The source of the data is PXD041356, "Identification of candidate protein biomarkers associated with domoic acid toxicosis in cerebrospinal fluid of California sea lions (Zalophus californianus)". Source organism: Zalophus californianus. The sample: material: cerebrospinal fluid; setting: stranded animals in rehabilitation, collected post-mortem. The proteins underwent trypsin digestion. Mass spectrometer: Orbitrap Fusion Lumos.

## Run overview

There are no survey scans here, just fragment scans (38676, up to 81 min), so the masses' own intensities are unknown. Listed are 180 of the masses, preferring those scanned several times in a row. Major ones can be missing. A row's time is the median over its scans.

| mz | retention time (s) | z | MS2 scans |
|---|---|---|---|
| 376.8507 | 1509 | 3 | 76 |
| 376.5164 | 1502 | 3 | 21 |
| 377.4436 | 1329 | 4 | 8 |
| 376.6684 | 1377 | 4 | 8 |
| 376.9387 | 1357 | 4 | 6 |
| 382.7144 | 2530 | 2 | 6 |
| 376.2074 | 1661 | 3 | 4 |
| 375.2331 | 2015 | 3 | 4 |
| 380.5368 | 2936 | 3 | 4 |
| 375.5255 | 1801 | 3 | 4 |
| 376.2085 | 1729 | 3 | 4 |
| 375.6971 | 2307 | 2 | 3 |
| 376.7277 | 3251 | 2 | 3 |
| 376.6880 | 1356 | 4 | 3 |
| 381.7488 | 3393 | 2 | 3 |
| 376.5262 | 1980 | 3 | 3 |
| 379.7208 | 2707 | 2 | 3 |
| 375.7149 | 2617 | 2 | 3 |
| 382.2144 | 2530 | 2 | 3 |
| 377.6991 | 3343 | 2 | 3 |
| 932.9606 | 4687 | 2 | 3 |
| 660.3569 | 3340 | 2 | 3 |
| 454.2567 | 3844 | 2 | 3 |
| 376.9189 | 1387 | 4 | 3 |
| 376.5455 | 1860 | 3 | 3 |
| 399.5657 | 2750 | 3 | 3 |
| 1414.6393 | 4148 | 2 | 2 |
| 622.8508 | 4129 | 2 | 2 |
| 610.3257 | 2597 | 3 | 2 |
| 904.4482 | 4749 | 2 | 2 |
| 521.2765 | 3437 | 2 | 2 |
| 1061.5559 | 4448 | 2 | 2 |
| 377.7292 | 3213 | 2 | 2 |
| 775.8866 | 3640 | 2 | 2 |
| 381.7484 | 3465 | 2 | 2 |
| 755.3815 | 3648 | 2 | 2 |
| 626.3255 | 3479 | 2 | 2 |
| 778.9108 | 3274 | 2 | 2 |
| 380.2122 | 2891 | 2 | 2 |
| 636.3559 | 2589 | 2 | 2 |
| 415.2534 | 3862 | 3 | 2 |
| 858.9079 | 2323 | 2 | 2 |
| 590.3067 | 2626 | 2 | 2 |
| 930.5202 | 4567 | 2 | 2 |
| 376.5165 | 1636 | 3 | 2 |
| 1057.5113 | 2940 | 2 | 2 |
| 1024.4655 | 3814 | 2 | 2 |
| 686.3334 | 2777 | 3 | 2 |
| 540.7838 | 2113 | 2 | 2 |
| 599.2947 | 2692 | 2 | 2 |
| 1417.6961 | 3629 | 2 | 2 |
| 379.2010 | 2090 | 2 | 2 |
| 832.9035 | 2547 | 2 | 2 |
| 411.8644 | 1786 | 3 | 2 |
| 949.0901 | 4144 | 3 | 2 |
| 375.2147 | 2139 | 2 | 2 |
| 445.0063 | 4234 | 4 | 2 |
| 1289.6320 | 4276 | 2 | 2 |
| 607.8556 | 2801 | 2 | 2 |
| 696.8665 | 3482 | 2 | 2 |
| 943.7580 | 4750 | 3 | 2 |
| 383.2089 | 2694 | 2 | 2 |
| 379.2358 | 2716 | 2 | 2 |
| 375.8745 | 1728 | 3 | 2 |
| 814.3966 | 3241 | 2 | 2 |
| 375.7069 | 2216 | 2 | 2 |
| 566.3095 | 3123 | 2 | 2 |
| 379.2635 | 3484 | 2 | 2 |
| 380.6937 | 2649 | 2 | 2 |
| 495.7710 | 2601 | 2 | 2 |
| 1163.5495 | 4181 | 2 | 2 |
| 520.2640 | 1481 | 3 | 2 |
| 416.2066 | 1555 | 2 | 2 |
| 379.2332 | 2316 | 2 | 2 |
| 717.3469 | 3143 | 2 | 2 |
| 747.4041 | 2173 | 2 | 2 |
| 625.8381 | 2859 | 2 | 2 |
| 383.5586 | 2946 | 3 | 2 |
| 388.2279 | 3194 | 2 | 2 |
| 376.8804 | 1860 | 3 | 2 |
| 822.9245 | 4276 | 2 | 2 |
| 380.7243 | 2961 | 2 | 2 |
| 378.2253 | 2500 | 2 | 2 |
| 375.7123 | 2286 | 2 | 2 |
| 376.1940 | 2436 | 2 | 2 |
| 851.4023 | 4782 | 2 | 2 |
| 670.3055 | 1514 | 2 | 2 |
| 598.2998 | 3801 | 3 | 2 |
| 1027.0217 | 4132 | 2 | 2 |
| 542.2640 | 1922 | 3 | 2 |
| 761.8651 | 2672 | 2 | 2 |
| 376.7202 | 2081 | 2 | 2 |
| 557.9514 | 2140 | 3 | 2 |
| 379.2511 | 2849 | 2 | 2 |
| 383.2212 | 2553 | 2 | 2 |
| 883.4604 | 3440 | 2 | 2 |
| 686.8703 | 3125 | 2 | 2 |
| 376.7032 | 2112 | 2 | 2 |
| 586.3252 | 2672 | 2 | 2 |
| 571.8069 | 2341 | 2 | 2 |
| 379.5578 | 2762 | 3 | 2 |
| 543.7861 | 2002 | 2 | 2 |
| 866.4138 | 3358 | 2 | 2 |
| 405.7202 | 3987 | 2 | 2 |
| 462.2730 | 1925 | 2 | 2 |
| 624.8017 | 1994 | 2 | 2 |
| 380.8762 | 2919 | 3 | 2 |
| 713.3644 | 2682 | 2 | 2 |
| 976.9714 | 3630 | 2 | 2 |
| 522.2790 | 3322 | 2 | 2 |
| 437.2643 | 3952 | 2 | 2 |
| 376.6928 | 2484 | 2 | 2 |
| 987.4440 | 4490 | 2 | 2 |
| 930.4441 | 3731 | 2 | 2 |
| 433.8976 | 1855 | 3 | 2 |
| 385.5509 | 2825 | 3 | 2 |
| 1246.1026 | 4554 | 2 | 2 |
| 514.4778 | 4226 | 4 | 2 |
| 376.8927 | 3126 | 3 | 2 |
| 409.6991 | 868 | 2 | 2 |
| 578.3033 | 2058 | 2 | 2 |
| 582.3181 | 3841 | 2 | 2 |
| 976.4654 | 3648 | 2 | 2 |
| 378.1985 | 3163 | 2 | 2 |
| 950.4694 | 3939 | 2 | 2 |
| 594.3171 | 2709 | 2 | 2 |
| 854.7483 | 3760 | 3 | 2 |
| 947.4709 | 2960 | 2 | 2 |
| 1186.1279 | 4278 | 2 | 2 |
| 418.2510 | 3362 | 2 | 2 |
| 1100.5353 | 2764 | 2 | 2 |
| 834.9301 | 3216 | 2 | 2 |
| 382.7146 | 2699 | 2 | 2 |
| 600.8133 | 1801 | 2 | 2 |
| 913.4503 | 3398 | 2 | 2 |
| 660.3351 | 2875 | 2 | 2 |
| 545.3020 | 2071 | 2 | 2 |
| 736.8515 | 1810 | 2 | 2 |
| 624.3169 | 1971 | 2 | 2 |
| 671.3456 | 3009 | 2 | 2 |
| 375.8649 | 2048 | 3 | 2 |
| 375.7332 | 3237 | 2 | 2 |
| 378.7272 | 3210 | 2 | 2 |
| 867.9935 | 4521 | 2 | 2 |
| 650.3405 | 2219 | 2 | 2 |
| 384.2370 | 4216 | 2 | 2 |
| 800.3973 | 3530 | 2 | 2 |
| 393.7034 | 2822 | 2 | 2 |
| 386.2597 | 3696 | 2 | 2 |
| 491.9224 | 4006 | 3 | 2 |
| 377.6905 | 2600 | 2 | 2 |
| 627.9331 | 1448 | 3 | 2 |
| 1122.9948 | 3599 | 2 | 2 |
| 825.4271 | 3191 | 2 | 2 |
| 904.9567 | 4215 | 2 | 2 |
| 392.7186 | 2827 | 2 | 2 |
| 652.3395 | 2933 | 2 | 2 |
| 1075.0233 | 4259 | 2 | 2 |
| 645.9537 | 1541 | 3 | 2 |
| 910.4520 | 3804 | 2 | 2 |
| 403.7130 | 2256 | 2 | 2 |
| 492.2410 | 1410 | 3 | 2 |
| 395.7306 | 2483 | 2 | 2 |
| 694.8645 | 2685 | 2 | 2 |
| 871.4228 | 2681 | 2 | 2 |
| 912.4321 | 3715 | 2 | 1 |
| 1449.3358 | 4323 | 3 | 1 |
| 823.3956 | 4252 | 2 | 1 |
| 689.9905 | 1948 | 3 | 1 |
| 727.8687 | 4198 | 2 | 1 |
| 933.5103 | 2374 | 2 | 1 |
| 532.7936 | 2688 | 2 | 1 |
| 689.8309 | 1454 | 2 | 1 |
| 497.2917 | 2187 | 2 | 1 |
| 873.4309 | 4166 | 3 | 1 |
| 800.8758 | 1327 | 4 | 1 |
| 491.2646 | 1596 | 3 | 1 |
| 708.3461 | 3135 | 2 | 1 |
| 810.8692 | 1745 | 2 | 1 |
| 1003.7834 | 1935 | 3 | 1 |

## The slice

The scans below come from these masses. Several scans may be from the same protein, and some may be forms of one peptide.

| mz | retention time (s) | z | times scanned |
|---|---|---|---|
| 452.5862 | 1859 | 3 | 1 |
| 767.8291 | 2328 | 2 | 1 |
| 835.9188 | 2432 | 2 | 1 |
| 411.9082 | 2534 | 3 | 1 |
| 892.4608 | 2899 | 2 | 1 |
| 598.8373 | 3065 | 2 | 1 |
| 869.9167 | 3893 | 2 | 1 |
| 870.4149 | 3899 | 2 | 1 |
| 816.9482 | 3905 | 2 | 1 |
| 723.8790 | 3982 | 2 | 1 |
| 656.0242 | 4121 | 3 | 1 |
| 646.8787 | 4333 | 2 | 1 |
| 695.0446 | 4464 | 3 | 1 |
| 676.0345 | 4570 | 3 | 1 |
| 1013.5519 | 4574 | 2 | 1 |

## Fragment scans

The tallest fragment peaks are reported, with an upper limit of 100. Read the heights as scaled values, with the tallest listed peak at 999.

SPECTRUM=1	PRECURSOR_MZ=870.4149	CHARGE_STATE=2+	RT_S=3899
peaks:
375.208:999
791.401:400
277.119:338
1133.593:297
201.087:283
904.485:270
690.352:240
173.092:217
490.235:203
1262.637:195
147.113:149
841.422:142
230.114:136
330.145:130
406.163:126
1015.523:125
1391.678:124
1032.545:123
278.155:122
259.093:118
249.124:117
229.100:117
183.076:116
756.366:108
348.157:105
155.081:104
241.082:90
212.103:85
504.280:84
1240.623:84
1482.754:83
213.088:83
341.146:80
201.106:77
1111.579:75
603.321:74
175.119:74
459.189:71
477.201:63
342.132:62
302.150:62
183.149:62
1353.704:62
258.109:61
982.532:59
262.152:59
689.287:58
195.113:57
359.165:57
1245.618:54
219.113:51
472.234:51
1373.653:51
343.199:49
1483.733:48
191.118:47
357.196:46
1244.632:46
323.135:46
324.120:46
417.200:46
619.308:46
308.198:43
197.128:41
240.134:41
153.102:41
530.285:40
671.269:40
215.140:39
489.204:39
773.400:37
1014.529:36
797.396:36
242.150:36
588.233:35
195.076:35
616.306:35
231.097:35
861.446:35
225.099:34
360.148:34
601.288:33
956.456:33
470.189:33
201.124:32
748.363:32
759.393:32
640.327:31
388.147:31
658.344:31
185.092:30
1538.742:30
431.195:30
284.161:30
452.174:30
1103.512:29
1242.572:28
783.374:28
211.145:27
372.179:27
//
Matched peaks: y1 +K at 147.113; y2 +M at 278.155; y3 +P at 375.208; y4 +D at 490.235; y5 +L at 603.321; y6 +S at 690.352; y7 +T at 791.401; y8 +L at 904.485; y9 +Q at 1032.545; y10 +T at 1133.593; y11 +E at 1262.637; y12 +E at 1391.678; y13 +F at 1538.742; b2 +EA at 201.087; b3 +F at 348.157; b4 +E at 477.201; y3-18 at 357.196; y9-18 at 1014.529; y9-17 at 1015.523; y11-18 at 1244.632; y11-17 at 1245.618; b2-18 at 183.076; b3-18 at 330.145; b4-18 at 459.189; b5-18 at 588.233; b6-18 at 689.287; a2 at 173.092; DP-28 internal at 185.092; AF-28 internal at 191.118; LT-18 internal at 197.128; PM-28 internal at 201.106; SL internal at 201.124; TQ-18 internal at 212.103; DP internal at 213.088; LT internal at 215.140; AF internal at 219.113; PM internal at 229.100; TQ internal at 230.114; ET internal at 231.097; EE-18 internal at 241.082; QL internal at 242.150; FE-28 internal at 249.124; EE internal at 259.093; FE internal at 277.119; TQL internal at 343.199; FEE internal at 406.163; TSLD internal at 417.200
Top hit: EAFEETQLTSLDPMK at M+1
Confidence: very high
From: Pyridoxine-5'-phosphate oxidase (PNPO, A0A6J2FPG6)

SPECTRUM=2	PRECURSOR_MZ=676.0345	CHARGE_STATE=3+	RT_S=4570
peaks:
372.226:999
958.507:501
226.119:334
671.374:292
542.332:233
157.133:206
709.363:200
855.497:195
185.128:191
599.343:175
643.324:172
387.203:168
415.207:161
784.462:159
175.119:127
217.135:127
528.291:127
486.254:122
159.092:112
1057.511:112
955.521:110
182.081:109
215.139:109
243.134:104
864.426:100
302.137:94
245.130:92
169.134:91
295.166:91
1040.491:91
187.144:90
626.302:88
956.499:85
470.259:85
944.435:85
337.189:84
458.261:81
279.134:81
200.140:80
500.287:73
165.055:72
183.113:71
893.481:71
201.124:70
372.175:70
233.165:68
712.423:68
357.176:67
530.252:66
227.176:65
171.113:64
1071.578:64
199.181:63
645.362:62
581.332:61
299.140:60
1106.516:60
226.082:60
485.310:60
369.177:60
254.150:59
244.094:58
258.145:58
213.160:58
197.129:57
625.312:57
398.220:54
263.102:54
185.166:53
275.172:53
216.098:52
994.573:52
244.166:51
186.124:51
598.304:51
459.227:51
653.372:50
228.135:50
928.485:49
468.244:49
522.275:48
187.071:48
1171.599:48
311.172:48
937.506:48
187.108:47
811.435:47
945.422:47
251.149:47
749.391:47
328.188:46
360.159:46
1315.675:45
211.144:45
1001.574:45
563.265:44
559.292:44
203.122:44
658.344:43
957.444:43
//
Matched peaks: y2 +QK at 275.172; y3 +P at 372.226; y4 +L at 485.310; y5 +G at 542.332; y6 +E at 671.374; y7 +L at 784.462; y8 +A at 855.497; y9 +C at 958.507; y10 +I at 1071.578; b2 +LA at 185.128; b5 +SDV at 486.254; b6 +L at 599.343; b7 +L at 712.423; b9 +EN at 955.521; b11 +IC at 1171.599; y2-17 at 258.145; y6-18 at 653.372; b3-18 at 254.150; b4-18 at 369.177; b5-18 at 468.244; b6-18 at 581.332; b9-18 at 937.506; a2 at 157.133; a3 at 244.166; a5 at 458.261; SDV internal at 302.137; DVL internal at 328.188; LEN internal at 357.176; LLEN internal at 470.259
Top hit: LASDVLLENICALEGLPQK
Confidence: very high
From: Afamin isoform X1 (AFM, A0A6J2DHZ3)

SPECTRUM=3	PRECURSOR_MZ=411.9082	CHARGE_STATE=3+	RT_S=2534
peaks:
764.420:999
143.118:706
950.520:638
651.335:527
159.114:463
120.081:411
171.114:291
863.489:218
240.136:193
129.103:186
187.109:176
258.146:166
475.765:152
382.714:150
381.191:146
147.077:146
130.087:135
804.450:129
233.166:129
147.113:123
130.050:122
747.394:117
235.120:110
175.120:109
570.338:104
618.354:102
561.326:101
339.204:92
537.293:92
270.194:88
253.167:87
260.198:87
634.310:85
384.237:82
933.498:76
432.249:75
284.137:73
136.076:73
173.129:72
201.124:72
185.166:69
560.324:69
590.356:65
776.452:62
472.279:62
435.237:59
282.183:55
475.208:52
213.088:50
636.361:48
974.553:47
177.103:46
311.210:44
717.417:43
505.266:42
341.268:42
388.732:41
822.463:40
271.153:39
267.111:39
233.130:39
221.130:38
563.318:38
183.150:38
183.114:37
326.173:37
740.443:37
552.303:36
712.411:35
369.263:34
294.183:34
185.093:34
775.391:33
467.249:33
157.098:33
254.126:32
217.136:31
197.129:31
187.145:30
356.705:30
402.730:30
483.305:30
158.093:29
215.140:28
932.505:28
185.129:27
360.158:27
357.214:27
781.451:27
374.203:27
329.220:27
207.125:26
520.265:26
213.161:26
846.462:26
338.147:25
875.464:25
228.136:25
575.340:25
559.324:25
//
Matched peaks: y1 +Q at 147.077; y2 +H at 284.137; y3 +P at 381.191; y4 +R at 537.293; y5 +N at 651.335; y5(2+) at 326.173; y6 +L at 764.420; y6(2+) at 382.714; y7 +V at 863.489; y7(2+) at 432.249; y8 +S at 950.520; y8(2+) at 475.765; b2 +LG at 171.114; y1-17 at 130.050; y2-17 at 267.111; y4-17 at 520.265; y5-17 at 634.310; y6-17 at 747.394; y6-17(2+) at 374.203; y7-17 at 846.462; y8-18 at 932.505; y8-17 at 933.498; y8-17(2+) at 467.249; y10-17(2+) at 552.303; a2 at 143.118; SV-28 internal at 159.114; IS-28 internal at 173.129; IS-18 internal at 183.114; VL-28 internal at 185.166; SV internal at 187.109; IS internal at 201.124; PH-28 internal at 207.125; VL internal at 213.161; LN internal at 228.136; PH internal at 235.120; GIS-18 internal at 240.136; GIS internal at 258.146; NR internal at 271.153; GISV internal at 357.214; LNR internal at 384.237; VLNR internal at 483.305; NRPH internal at 505.266
Top hit: LGISVLNRPHQ
Confidence: very high
From: Transmembrane protein 14C (LOC113927637, A0A6J2DSG6)

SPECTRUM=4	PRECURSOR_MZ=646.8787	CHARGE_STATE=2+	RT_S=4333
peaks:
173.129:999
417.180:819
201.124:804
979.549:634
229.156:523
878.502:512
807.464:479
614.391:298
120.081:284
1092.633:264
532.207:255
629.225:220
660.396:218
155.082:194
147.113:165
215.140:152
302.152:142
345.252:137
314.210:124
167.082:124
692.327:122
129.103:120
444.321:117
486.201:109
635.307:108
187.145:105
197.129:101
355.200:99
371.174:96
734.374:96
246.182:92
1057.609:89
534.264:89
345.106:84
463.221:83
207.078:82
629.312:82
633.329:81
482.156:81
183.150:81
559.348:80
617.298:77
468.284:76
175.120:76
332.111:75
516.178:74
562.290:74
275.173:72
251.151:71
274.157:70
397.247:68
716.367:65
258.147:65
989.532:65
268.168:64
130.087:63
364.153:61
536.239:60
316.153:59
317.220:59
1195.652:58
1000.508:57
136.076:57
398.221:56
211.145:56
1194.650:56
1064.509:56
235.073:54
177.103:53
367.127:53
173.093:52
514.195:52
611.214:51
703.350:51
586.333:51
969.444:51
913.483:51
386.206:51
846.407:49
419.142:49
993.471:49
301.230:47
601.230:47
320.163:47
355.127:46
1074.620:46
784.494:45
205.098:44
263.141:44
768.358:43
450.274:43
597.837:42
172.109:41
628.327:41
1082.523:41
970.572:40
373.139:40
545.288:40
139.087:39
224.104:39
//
Matched peaks: y1 +K at 147.113; y2 +V at 246.182; y3 +V at 345.252; y4 +V at 444.321; y5 +D at 559.348; y6 +T at 660.396; y7 +F at 807.464; y8 +A at 878.502; y9 +T at 979.549; y10 +L at 1092.633; b2 +SL at 201.124; b3 +L at 314.210; y1-18 at 129.103; y1-17 at 130.087; y2-17 at 229.156; y10-18 at 1074.620; b4-18 at 397.247; b5-18 at 468.284; a2 at 173.129; TA-18 internal at 155.082; TA internal at 173.093; LT-28 internal at 187.145; LT-18 internal at 197.129; LT internal at 215.140; TAF-18 internal at 302.152; TDV internal at 316.153; TAF internal at 320.163; FTD internal at 364.153; FTDV internal at 463.221; imm F at 120.081
Top hit: SLLTAFTDVVVK
Confidence: very high
From: Afamin isoform X1 (AFM, A0A6J2DHZ3)

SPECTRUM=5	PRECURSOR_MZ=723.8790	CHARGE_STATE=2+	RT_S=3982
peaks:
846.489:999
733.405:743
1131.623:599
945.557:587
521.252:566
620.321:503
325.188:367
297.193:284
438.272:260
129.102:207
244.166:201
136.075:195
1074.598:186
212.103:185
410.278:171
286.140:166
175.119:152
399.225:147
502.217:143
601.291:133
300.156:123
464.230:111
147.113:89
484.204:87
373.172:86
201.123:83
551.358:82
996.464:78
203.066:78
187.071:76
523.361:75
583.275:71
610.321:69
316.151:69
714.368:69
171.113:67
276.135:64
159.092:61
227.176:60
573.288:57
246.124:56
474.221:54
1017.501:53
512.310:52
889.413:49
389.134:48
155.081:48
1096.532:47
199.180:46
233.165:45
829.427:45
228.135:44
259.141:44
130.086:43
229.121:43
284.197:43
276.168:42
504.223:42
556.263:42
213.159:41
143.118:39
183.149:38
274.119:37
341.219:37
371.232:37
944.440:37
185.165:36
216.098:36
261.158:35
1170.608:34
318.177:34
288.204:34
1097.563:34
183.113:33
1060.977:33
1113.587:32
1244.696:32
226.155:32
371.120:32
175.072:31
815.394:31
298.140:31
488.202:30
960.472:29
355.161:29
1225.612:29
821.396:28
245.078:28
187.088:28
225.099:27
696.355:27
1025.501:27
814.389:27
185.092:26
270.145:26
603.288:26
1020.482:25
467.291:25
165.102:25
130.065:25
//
Matched peaks: y1 +K at 147.113; y10 at 1074.598; y11 +G at 1131.623; y12 +L at 1244.696; b2 +DS at 203.066; b3 +L at 316.151; b4 +G at 373.172; b5 +D at 488.202; y1-18 at 129.102; y1-17 at 130.086; y11-18 at 1113.587; b3-18 at 298.140; b4-18 at 355.161; a2 at 175.072
Top hit: DSLGDEMLAAALLK
Confidence: high
From: Zinc finger protein with KRAB and SCAN domains 1 isoform X3 (ZKSCAN1, A0A6P9ET90)
Probably co-isolated: SDIGEVILVGGMTR (2+), giving y1 at 175.119; y2 at 276.168; y4 at 464.230; b5 at 502.217; y5 at 521.252; y6 at 620.321; b7 at 714.368; y7 at 733.405; y8 at 846.489; y9 at 945.557

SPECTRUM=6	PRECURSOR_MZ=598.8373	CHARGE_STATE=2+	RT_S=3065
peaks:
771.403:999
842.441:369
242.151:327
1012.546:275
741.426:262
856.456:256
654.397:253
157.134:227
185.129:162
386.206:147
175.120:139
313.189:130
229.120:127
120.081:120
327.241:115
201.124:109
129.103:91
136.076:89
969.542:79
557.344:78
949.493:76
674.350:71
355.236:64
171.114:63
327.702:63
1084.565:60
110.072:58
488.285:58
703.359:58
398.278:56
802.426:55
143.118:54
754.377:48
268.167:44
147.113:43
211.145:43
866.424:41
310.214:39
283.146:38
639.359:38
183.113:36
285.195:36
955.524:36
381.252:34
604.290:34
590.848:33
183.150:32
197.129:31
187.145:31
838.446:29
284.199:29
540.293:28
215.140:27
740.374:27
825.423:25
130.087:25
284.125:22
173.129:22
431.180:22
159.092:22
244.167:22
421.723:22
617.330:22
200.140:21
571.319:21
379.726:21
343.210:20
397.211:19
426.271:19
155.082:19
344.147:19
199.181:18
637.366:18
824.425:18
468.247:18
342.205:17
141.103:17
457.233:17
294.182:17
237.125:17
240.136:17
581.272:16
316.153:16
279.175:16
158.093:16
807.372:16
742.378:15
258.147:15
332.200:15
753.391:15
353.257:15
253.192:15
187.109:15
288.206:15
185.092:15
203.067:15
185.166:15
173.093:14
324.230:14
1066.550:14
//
Matched peaks: y1 +R at 175.120; y4 +LAE at 488.285; y5 +E at 617.330; y6 +G at 674.350; y7 +P at 771.403; y7(2+) at 386.206; y8 +A at 842.441; y8(2+) at 421.723; y9 +L at 955.524; y10 +G at 1012.546; b2 +AL at 185.129; b3 +G at 242.151; b4 +L at 355.236; b5 +A at 426.271; y1-17 at 158.093; y7-18 at 753.391; y7-17 at 754.377; y8-18 at 824.425; a2 at 157.134; a4 at 327.241; a5 at 398.278; LG-28 internal at 143.118; PG internal at 155.082; LG internal at 171.114; PGE internal at 284.125; LGL internal at 284.199; PGEL internal at 397.211; PGELA internal at 468.247
Top hit: ALGLAPGELAER
Confidence: very high
From: Immunity-related GTPase family Q protein (IRGQ, A0A6J2F3W7)
Probably co-isolated: LDIDSPPITAR (2+), giving b2 at 229.120; b3 at 342.205; b4 at 457.233; y5 at 557.344; y6 at 654.397; y7 at 741.426; y8 at 856.456; y9 at 969.542; y10 at 1084.565

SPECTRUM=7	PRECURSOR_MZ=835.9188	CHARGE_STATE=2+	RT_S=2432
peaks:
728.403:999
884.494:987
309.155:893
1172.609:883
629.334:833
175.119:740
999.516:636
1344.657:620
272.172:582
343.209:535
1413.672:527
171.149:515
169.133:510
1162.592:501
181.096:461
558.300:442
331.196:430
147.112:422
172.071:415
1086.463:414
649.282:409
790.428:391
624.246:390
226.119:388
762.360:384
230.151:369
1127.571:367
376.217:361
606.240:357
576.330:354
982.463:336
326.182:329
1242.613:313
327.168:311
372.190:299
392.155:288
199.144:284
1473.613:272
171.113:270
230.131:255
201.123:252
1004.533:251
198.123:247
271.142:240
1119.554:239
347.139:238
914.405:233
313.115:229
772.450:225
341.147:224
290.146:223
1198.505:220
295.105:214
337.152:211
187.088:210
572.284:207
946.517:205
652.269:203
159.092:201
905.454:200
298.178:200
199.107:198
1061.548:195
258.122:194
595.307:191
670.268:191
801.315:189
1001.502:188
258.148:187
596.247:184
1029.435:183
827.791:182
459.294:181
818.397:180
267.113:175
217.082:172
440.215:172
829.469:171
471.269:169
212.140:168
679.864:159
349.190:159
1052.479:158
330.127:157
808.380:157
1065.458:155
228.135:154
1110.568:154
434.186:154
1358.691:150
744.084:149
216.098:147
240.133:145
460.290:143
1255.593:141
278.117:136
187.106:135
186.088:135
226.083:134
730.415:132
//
Matched peaks: y1 +K at 147.112; y3 +TQ at 376.217; y5 +SI at 576.330; y7 +DV at 790.428; y8 +D at 905.454; y9 +V at 1004.533; y10 +D at 1119.554; y12 +PQ at 1344.657; b2 +PT at 199.107; b3 +Q at 327.168; y2-17 at 258.148; b2-18 at 181.096; b3-18 at 309.155; a2 at 171.113
Top hit: PTQPQDVDDVSITQK
Confidence: very high
From: Afamin isoform X1 (AFM, A0A6J2DHZ3)

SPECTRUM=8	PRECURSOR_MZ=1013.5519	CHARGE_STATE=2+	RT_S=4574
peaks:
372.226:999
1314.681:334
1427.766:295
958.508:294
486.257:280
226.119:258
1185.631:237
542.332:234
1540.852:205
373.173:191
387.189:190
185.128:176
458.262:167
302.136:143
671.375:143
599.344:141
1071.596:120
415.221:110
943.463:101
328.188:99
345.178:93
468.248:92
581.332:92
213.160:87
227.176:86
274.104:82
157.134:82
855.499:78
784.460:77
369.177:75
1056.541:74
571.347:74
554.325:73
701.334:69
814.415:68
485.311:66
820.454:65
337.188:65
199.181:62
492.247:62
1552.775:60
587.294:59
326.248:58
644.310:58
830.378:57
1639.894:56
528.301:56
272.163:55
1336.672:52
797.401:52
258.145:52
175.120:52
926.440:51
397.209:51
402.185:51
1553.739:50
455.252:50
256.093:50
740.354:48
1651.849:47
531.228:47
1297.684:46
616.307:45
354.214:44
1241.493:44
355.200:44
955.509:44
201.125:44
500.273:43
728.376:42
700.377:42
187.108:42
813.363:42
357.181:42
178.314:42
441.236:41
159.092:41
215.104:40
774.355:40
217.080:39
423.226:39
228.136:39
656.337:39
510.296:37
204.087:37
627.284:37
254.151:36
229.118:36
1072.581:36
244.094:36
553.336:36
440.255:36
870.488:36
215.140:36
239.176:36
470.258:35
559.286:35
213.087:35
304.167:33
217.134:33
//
The same neutral mass as scan 2, in a different charge state and at about the same time. Shared peaks include that scan's y3, y4, y5, y6, y7, y8, y9 and y10.
Matched peaks: y3 +PQK at 372.226; y4 +L at 485.311; y5 +G at 542.332; y6 +E at 671.375; y7 +L at 784.460; y8 +A at 855.499; y9 +C at 958.508; y10 +I at 1071.596; y11 +N at 1185.631; y12 +E at 1314.681; y13 +L at 1427.766; y14 +L at 1540.852; y15(2+) +V at 820.454; b2 +LA at 185.128; b3 +S at 272.163; b4 +D at 387.189; b5 +V at 486.257; b6 +L at 599.344; b9 +LEN at 955.509; y2-17 at 258.145; y3-18 at 354.214; y3-17 at 355.200; b3-18 at 254.151; b4-18 at 369.177; b5-18 at 468.248; b6-18 at 581.332; a2 at 157.134; a5 at 458.262; a6 at 571.347; DV-28 internal at 187.108; LL-28 internal at 199.181; VL internal at 213.160; DV internal at 215.104; PQ internal at 226.119; LL internal at 227.176; NI internal at 228.136; EN internal at 244.094; ASD-18 internal at 256.093; ASD internal at 274.104; SDV internal at 302.136; VLL internal at 326.248; DVL internal at 328.188; LEN internal at 357.181; ASDV internal at 373.173; EGLP internal at 397.209; NICA internal at 402.185; SDVL internal at 415.221
Top hit: LASDVLLENICALEGLPQK
Confidence: very high
From: Afamin isoform X1 (AFM, A0A6J2DHZ3)

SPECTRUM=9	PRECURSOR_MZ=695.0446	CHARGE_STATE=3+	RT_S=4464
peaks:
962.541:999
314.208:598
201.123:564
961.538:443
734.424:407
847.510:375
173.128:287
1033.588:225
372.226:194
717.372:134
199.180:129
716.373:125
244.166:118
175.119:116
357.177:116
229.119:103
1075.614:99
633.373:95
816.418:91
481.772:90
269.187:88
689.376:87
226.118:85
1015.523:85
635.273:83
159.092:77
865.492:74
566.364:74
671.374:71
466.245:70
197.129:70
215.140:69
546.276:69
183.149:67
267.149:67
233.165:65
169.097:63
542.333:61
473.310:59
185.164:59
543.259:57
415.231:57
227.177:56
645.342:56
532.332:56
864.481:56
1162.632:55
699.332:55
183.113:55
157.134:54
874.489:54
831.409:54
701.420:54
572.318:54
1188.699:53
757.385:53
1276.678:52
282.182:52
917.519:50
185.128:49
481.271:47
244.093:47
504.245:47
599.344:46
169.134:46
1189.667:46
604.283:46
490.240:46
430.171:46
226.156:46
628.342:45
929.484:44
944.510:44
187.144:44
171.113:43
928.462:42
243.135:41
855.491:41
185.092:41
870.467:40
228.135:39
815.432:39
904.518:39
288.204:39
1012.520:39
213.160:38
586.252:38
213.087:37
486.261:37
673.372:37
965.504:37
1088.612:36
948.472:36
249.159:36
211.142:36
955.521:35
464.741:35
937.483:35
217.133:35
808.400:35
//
Against scan 8, the neutral mass is about 57.02 Da heavier. Shared peaks include scan 8's b2, b5, b6, b9, y3, y5, y6 and y8. Moved by the same mass: scan 8's y9 to 1015.523.
Matched peaks: y3 +PQK at 372.226; y5 +GL at 542.333; y6 +E at 671.374; y8 +AL at 855.491; y9 +C[Carbamidomethyl] at 1015.523; b2 +LA at 185.128; b5 +SDV at 486.261; b6 +L at 599.344; b9 +LEN at 955.521; b9-18 at 937.483; a2 at 157.134; a3 at 244.166; prec-17(3+) at 689.376
Top hit: LASDVLLENIC[Carbamidomethyl]ALEGLPQK
Confidence: high
From: Afamin isoform X1 (AFM, A0A6J2DHZ3)
Probably co-isolated: SLLIPYLDNLVK (2+), giving b2 at 201.123; b3 at 314.208; y4 at 473.310; y6 at 701.420; y7 at 864.481; y8 at 961.538

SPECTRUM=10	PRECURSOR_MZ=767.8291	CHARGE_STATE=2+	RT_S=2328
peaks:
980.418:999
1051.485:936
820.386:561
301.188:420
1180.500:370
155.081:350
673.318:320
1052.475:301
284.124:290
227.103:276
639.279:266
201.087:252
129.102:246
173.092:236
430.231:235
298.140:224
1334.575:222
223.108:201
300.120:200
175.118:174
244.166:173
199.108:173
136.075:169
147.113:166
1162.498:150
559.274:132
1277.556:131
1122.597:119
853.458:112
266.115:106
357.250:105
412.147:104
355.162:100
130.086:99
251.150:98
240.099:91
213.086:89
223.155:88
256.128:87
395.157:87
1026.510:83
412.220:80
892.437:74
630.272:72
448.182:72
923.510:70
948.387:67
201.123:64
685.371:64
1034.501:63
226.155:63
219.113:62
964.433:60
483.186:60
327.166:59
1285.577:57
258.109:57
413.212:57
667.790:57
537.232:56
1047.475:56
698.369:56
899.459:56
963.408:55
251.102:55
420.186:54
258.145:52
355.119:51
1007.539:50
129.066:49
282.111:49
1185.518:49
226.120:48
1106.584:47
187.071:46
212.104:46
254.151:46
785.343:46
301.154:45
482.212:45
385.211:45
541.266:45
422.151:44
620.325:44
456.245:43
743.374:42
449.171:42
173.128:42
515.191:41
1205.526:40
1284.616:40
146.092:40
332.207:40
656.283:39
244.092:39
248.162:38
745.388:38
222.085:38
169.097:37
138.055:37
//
Matched peaks: y1 +K at 147.113; y2 +P at 244.166; y3 +G at 301.188; y4 +E at 430.231; y5 +E at 559.274; y6 +N at 673.318; y7 +F at 820.386; y8 +C[Carbamidomethyl] at 980.418; y10 +EA at 1180.500; y11 +P at 1277.556; y11(2+) at 639.279; y12 +G at 1334.575; y12(2+) at 667.790; b2 +AE at 201.087; b3 +G at 258.109; b4 +P at 355.162; y1-18 at 129.102; y1-17 at 130.086; y2-18 at 226.155; y4-18 at 412.220; y5-18 at 541.266; y10-18 at 1162.498; y11-18(2+) at 630.272; b3-18 at 240.099; b6-18 at 537.232; a2 at 173.092; a4 at 327.166; GP internal at 155.081; EG internal at 187.071; PE-28 internal at 199.108; PE internal at 227.103; NE internal at 244.092; EGP-18 internal at 266.115; EGP internal at 284.124; PEA internal at 298.140; C[Carbamidomethyl]FN internal at 422.151
Top hit: AEGPEAC[Carbamidomethyl]FNEEGPK
Confidence: very high
From: Afamin isoform X1 (AFM, A0A6J2DHZ3)

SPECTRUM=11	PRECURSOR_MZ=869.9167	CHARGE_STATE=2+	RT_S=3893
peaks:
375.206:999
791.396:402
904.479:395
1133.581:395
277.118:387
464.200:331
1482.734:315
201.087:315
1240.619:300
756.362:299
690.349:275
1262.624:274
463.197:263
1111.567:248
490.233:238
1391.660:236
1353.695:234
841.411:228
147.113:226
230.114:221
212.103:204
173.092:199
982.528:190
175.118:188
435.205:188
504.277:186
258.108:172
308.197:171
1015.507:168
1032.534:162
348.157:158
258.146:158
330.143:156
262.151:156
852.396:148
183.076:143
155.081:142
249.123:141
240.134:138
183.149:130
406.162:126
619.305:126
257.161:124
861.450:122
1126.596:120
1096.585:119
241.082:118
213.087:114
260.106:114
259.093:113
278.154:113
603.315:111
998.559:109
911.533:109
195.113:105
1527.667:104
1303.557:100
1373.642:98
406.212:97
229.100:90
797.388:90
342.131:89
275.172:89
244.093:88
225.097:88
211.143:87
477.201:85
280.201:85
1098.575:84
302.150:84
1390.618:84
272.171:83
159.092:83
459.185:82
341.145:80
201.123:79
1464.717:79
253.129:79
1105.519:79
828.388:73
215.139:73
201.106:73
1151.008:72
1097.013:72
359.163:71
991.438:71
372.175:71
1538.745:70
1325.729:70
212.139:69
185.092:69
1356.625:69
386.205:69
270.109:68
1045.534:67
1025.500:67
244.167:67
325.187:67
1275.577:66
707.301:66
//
Matched peaks: y1 +K at 147.113; y2 +M at 278.154; y3 +P at 375.206; y4 +D at 490.233; y5 +L at 603.315; y6 +S at 690.349; y7 +T at 791.396; y8 +L at 904.479; y9 +Q at 1032.534; y10 +T at 1133.581; y11 +E at 1262.624; y12 +E at 1391.660; y13 +F at 1538.745; b2 +EA at 201.087; b3 +F at 348.157; b4 +E at 477.201; y9-17 at 1015.507; y12-18 at 1373.642; b2-18 at 183.076; b3-18 at 330.143; b4-18 at 459.185; a2 at 173.092; FEE internal at 406.162
Top hit: EAFEETQLTSLDPMK
Confidence: very high
From: Pyridoxine-5'-phosphate oxidase (PNPO, A0A6J2FPG6)

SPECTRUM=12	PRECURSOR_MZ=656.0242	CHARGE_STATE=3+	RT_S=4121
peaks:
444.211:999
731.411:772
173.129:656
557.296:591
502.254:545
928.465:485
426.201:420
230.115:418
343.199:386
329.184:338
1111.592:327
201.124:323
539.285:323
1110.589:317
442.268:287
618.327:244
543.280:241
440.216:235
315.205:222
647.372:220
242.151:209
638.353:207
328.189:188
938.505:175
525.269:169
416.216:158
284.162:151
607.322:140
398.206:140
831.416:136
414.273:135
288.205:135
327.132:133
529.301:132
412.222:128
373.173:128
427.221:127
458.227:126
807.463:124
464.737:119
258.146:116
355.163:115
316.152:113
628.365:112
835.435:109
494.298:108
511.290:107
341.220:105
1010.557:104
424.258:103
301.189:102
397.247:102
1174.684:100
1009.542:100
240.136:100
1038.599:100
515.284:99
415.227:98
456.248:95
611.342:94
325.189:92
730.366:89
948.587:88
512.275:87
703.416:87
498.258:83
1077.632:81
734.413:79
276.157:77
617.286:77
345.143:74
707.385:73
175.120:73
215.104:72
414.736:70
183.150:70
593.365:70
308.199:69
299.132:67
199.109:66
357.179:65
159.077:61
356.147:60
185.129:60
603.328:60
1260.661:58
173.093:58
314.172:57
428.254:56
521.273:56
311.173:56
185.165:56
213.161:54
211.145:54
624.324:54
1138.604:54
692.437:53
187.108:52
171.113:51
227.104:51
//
Matched peaks: y2 +EK at 276.157; y4 +PE at 502.254; y5 +D at 617.286; y6 +L at 730.366; y7 +T at 831.416; y8 +P at 928.465; y8(2+) at 464.737; y9(2+) +L at 521.273; y10 +P at 1138.604; b6 at 618.327; b7 +L at 731.411; b8(2+) +P at 414.736; b10 +PL at 1038.599; y2-18 at 258.146; y9-18(2+) at 512.275; b4-17(2+) at 199.109; b10-17(2+) at 511.290; a7 at 703.416; LPP internal at 308.199; PEE internal at 356.147; PTLD internal at 427.221
Top hit: KADVGFLPPLPTLDPEEK
Confidence: very high
From: Afamin isoform X1 (AFM, A0A6J2DHZ3)
Probably co-isolated: TVTAMDVVYALK (2+), giving b2 at 201.124; y4 at 494.298; y5 at 593.365; y6 at 692.437; y7 at 807.463; y8 at 938.505; y9 at 1009.542; y10 at 1110.589

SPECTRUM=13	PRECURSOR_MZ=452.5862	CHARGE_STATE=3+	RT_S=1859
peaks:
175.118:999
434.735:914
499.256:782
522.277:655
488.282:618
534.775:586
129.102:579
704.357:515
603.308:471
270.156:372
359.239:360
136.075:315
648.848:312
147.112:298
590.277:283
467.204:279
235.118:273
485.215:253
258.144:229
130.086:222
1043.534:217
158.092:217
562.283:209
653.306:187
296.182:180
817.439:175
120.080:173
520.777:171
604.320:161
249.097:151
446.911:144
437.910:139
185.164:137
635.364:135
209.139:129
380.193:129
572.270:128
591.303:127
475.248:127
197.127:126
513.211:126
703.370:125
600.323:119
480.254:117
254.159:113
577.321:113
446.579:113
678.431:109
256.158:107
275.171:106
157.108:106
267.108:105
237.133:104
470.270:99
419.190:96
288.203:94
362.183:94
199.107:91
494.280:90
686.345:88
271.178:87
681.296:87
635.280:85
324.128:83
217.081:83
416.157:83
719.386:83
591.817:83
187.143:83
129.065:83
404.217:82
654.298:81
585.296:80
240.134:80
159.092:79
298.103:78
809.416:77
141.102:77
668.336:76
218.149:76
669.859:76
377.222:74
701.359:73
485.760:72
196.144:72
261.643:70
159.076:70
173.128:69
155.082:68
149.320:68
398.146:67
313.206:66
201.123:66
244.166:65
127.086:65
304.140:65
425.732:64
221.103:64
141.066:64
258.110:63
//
Matched peaks: y1 +R at 175.118; y2 +L at 288.203; y3 +A at 359.239; y4 +E at 488.282; y5 +D at 603.308; y6 +T at 704.357; y7 +L at 817.439; y9 +PE at 1043.534; y10(2+) +R at 600.323; b2 +RR at 313.206; b2(2+) at 157.108; b4(2+) +PE at 270.156; b6(2+) +LT at 377.222; b7(2+) +D at 434.735; b8(2+) +E at 499.256; b9(2+) +A at 534.775; y1-17 at 158.092; y2-17 at 271.178; y4-18 at 470.270; y5-18 at 585.296; y6-18 at 686.345; b2-17 at 296.182; b4-17(2+) at 261.643; b5-17 at 635.364; b7-18(2+) at 425.732; prec-18(3+) at 446.579; prec-17(3+) at 446.911; TD internal at 217.081; RP internal at 254.159
Top hit: RRPELTDEALR
Confidence: very high
From: Afamin isoform X1 (AFM, A0A6J2DHZ3)

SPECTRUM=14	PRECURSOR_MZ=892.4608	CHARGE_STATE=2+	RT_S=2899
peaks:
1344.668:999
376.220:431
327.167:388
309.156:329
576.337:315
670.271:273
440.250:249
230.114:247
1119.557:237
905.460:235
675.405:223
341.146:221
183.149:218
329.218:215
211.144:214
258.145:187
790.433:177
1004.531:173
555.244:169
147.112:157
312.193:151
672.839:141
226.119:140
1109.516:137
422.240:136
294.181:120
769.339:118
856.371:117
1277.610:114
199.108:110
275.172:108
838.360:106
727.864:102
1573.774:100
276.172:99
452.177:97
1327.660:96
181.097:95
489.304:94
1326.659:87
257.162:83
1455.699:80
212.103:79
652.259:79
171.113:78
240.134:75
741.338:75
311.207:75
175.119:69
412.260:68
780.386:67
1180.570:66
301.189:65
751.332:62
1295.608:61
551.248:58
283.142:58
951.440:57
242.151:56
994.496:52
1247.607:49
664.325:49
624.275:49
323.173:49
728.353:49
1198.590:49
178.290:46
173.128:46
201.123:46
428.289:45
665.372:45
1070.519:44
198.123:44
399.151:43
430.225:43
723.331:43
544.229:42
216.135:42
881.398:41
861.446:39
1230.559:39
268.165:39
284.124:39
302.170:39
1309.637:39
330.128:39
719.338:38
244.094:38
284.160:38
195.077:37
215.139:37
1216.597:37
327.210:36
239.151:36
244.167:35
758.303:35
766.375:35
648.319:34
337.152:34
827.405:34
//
Relative to scan 7, this peptide measures about 113.08 Da heavier. The peaks in common include that scan's y1, y3, y5, y7, y8, y9, y10 and y12. Shifted by that mass: that scan's b2 to 312.193 (b3 here), b3 to 440.250 (b4 here).
Matched peaks: y1 +K at 147.112; y2 +Q at 275.172; y3 +T at 376.220; y4 +I at 489.304; y5 +S at 576.337; y6 +V at 675.405; y7 +D at 790.433; y8 +D at 905.460; y9 +V at 1004.531; y10 +D at 1119.557; y11 +Q at 1247.607; y12 +P at 1344.668; y12(2+) at 672.839; y14 +TQ at 1573.774; b2 +LP at 211.144; b3 +T at 312.193; b4 +Q at 440.250; b6 +PQ at 665.372; b7 +D at 780.386; b9 +VD at 994.496; b10 +D at 1109.516; b12 +VS at 1295.608; y2-18 at 257.162; y2-17 at 258.145; y12-18 at 1326.659; y12-17(2+) at 664.325; y13-17 at 1455.699; y13-18(2+) at 727.864; y13-17(2+) at 728.353; y15-17(2+) at 827.405; b3-18 at 294.181; b4-18 at 422.240; b8-18 at 861.446; b12-18 at 1277.610; a2 at 183.149; PT-28 internal at 171.113; SI-28 internal at 173.128; PT-18 internal at 181.097; QP-28 internal at 198.123; PT internal at 199.108; SI internal at 201.123; TQ-18 internal at 212.103; IT internal at 215.139; QP internal at 226.119; TQ internal at 230.114; QD internal at 244.094; SIT-18 internal at 284.160; SIT internal at 302.170; PTQ-18 internal at 309.156; PTQ internal at 327.167; DVD internal at 330.128; PQD internal at 341.146; PQDVD internal at 555.244; PQDVDD internal at 670.271; y12-18 13C at 1327.660
Top hit: LPTQPQDVDDVSITQK
Confidence: very high
From: Afamin isoform X1 (AFM, A0A6J2DHZ3)

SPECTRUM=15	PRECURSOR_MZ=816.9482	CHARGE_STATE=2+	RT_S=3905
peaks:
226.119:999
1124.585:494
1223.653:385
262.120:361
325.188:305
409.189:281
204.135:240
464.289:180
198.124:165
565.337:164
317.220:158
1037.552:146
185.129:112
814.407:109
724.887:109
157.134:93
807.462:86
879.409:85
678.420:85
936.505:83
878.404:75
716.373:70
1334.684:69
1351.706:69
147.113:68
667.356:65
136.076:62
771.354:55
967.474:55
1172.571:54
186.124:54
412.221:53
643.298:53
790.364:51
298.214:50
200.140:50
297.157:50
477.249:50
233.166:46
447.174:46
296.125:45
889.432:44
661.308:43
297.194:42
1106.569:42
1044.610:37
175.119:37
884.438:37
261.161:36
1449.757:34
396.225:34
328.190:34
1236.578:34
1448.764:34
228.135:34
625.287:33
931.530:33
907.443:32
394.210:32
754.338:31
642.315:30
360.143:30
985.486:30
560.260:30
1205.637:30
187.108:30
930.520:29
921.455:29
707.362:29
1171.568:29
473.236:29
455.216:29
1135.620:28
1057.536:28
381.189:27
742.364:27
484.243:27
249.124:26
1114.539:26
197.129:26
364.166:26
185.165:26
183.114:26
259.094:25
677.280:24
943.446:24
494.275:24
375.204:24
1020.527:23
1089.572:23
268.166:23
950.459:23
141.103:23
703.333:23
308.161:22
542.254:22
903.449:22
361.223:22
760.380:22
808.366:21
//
Matched peaks: y1 +K at 147.113; y2 +G at 204.135; y3 +L at 317.220; y4 +F at 464.289; y5 +T at 565.337; y6 +L at 678.420; y7 +E at 807.462; y8 +E at 936.505; y9 +T at 1037.552; y10 +S at 1124.585; y11 +V at 1223.653; y12 +Q at 1351.706; y13 +P at 1448.764; y13(2+) at 724.887; b2 +IA at 185.129; y2-18 at 186.124; y2-17 at 187.108; y9-17 at 1020.527; y10-18 at 1106.569; y11-18 at 1205.637; y12-17 at 1334.684; y12-18(2+) at 667.356; y13-17(2+) at 716.373; a2 at 157.134; APQ internal at 297.157; PQV internal at 325.188; TEE internal at 360.143; APQV internal at 396.225; PQVS internal at 412.221; STEE internal at 447.174; PQVSTE internal at 642.315; y13 13C at 1449.757
Top hit: IAPQVSTEELTFLGK
Confidence: very high
From: Afamin isoform X1 (AFM, A0A6J2DHZ3)

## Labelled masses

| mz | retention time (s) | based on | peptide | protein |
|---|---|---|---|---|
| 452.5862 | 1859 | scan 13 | RRPELTDEALR | AFM |
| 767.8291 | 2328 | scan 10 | AEGPEAC[Carbamidomethyl]FNEEGPK | AFM |
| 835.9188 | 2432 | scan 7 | PTQPQDVDDVSITQK | AFM |
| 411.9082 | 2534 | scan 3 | LGISVLNRPHQ | Transmembrane protein 14C (A0A6J2DSG6) |
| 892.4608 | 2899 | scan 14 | LPTQPQDVDDVSITQK | AFM |
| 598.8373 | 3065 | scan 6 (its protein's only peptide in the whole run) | ALGLAPGELAER | IRGQ (rests on one peptide) |
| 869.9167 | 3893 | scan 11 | EAFEETQLTSLDPMK | PNPO |
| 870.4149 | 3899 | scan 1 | EAFEETQLTSLDPMK at M+1 | PNPO |
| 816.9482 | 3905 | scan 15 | IAPQVSTEELTFLGK | AFM |
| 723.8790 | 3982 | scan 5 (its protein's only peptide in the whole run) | DSLGDEMLAAALLK | ZKSCAN1 (rests on one peptide) |
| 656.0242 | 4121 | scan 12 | KADVGFLPPLPTLDPEEK | AFM |
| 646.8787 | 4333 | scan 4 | SLLTAFTDVVVK | AFM |
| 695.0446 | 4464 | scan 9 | LASDVLLENIC[Carbamidomethyl]ALEGLPQK | AFM |
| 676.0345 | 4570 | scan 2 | LASDVLLENICALEGLPQK | AFM |
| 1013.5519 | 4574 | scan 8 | LASDVLLENICALEGLPQK | AFM |

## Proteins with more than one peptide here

- Scans 2, 4, 7, 8, 9, 10, 12, 13, 14 and 15: 8 peptides of Afamin isoform X1 (AFM, A0A6J2DHZ3). These scans cover residues 22-37, 89-107, 130-147, 438-452, 557-579 and 583-596 of its 604 residues.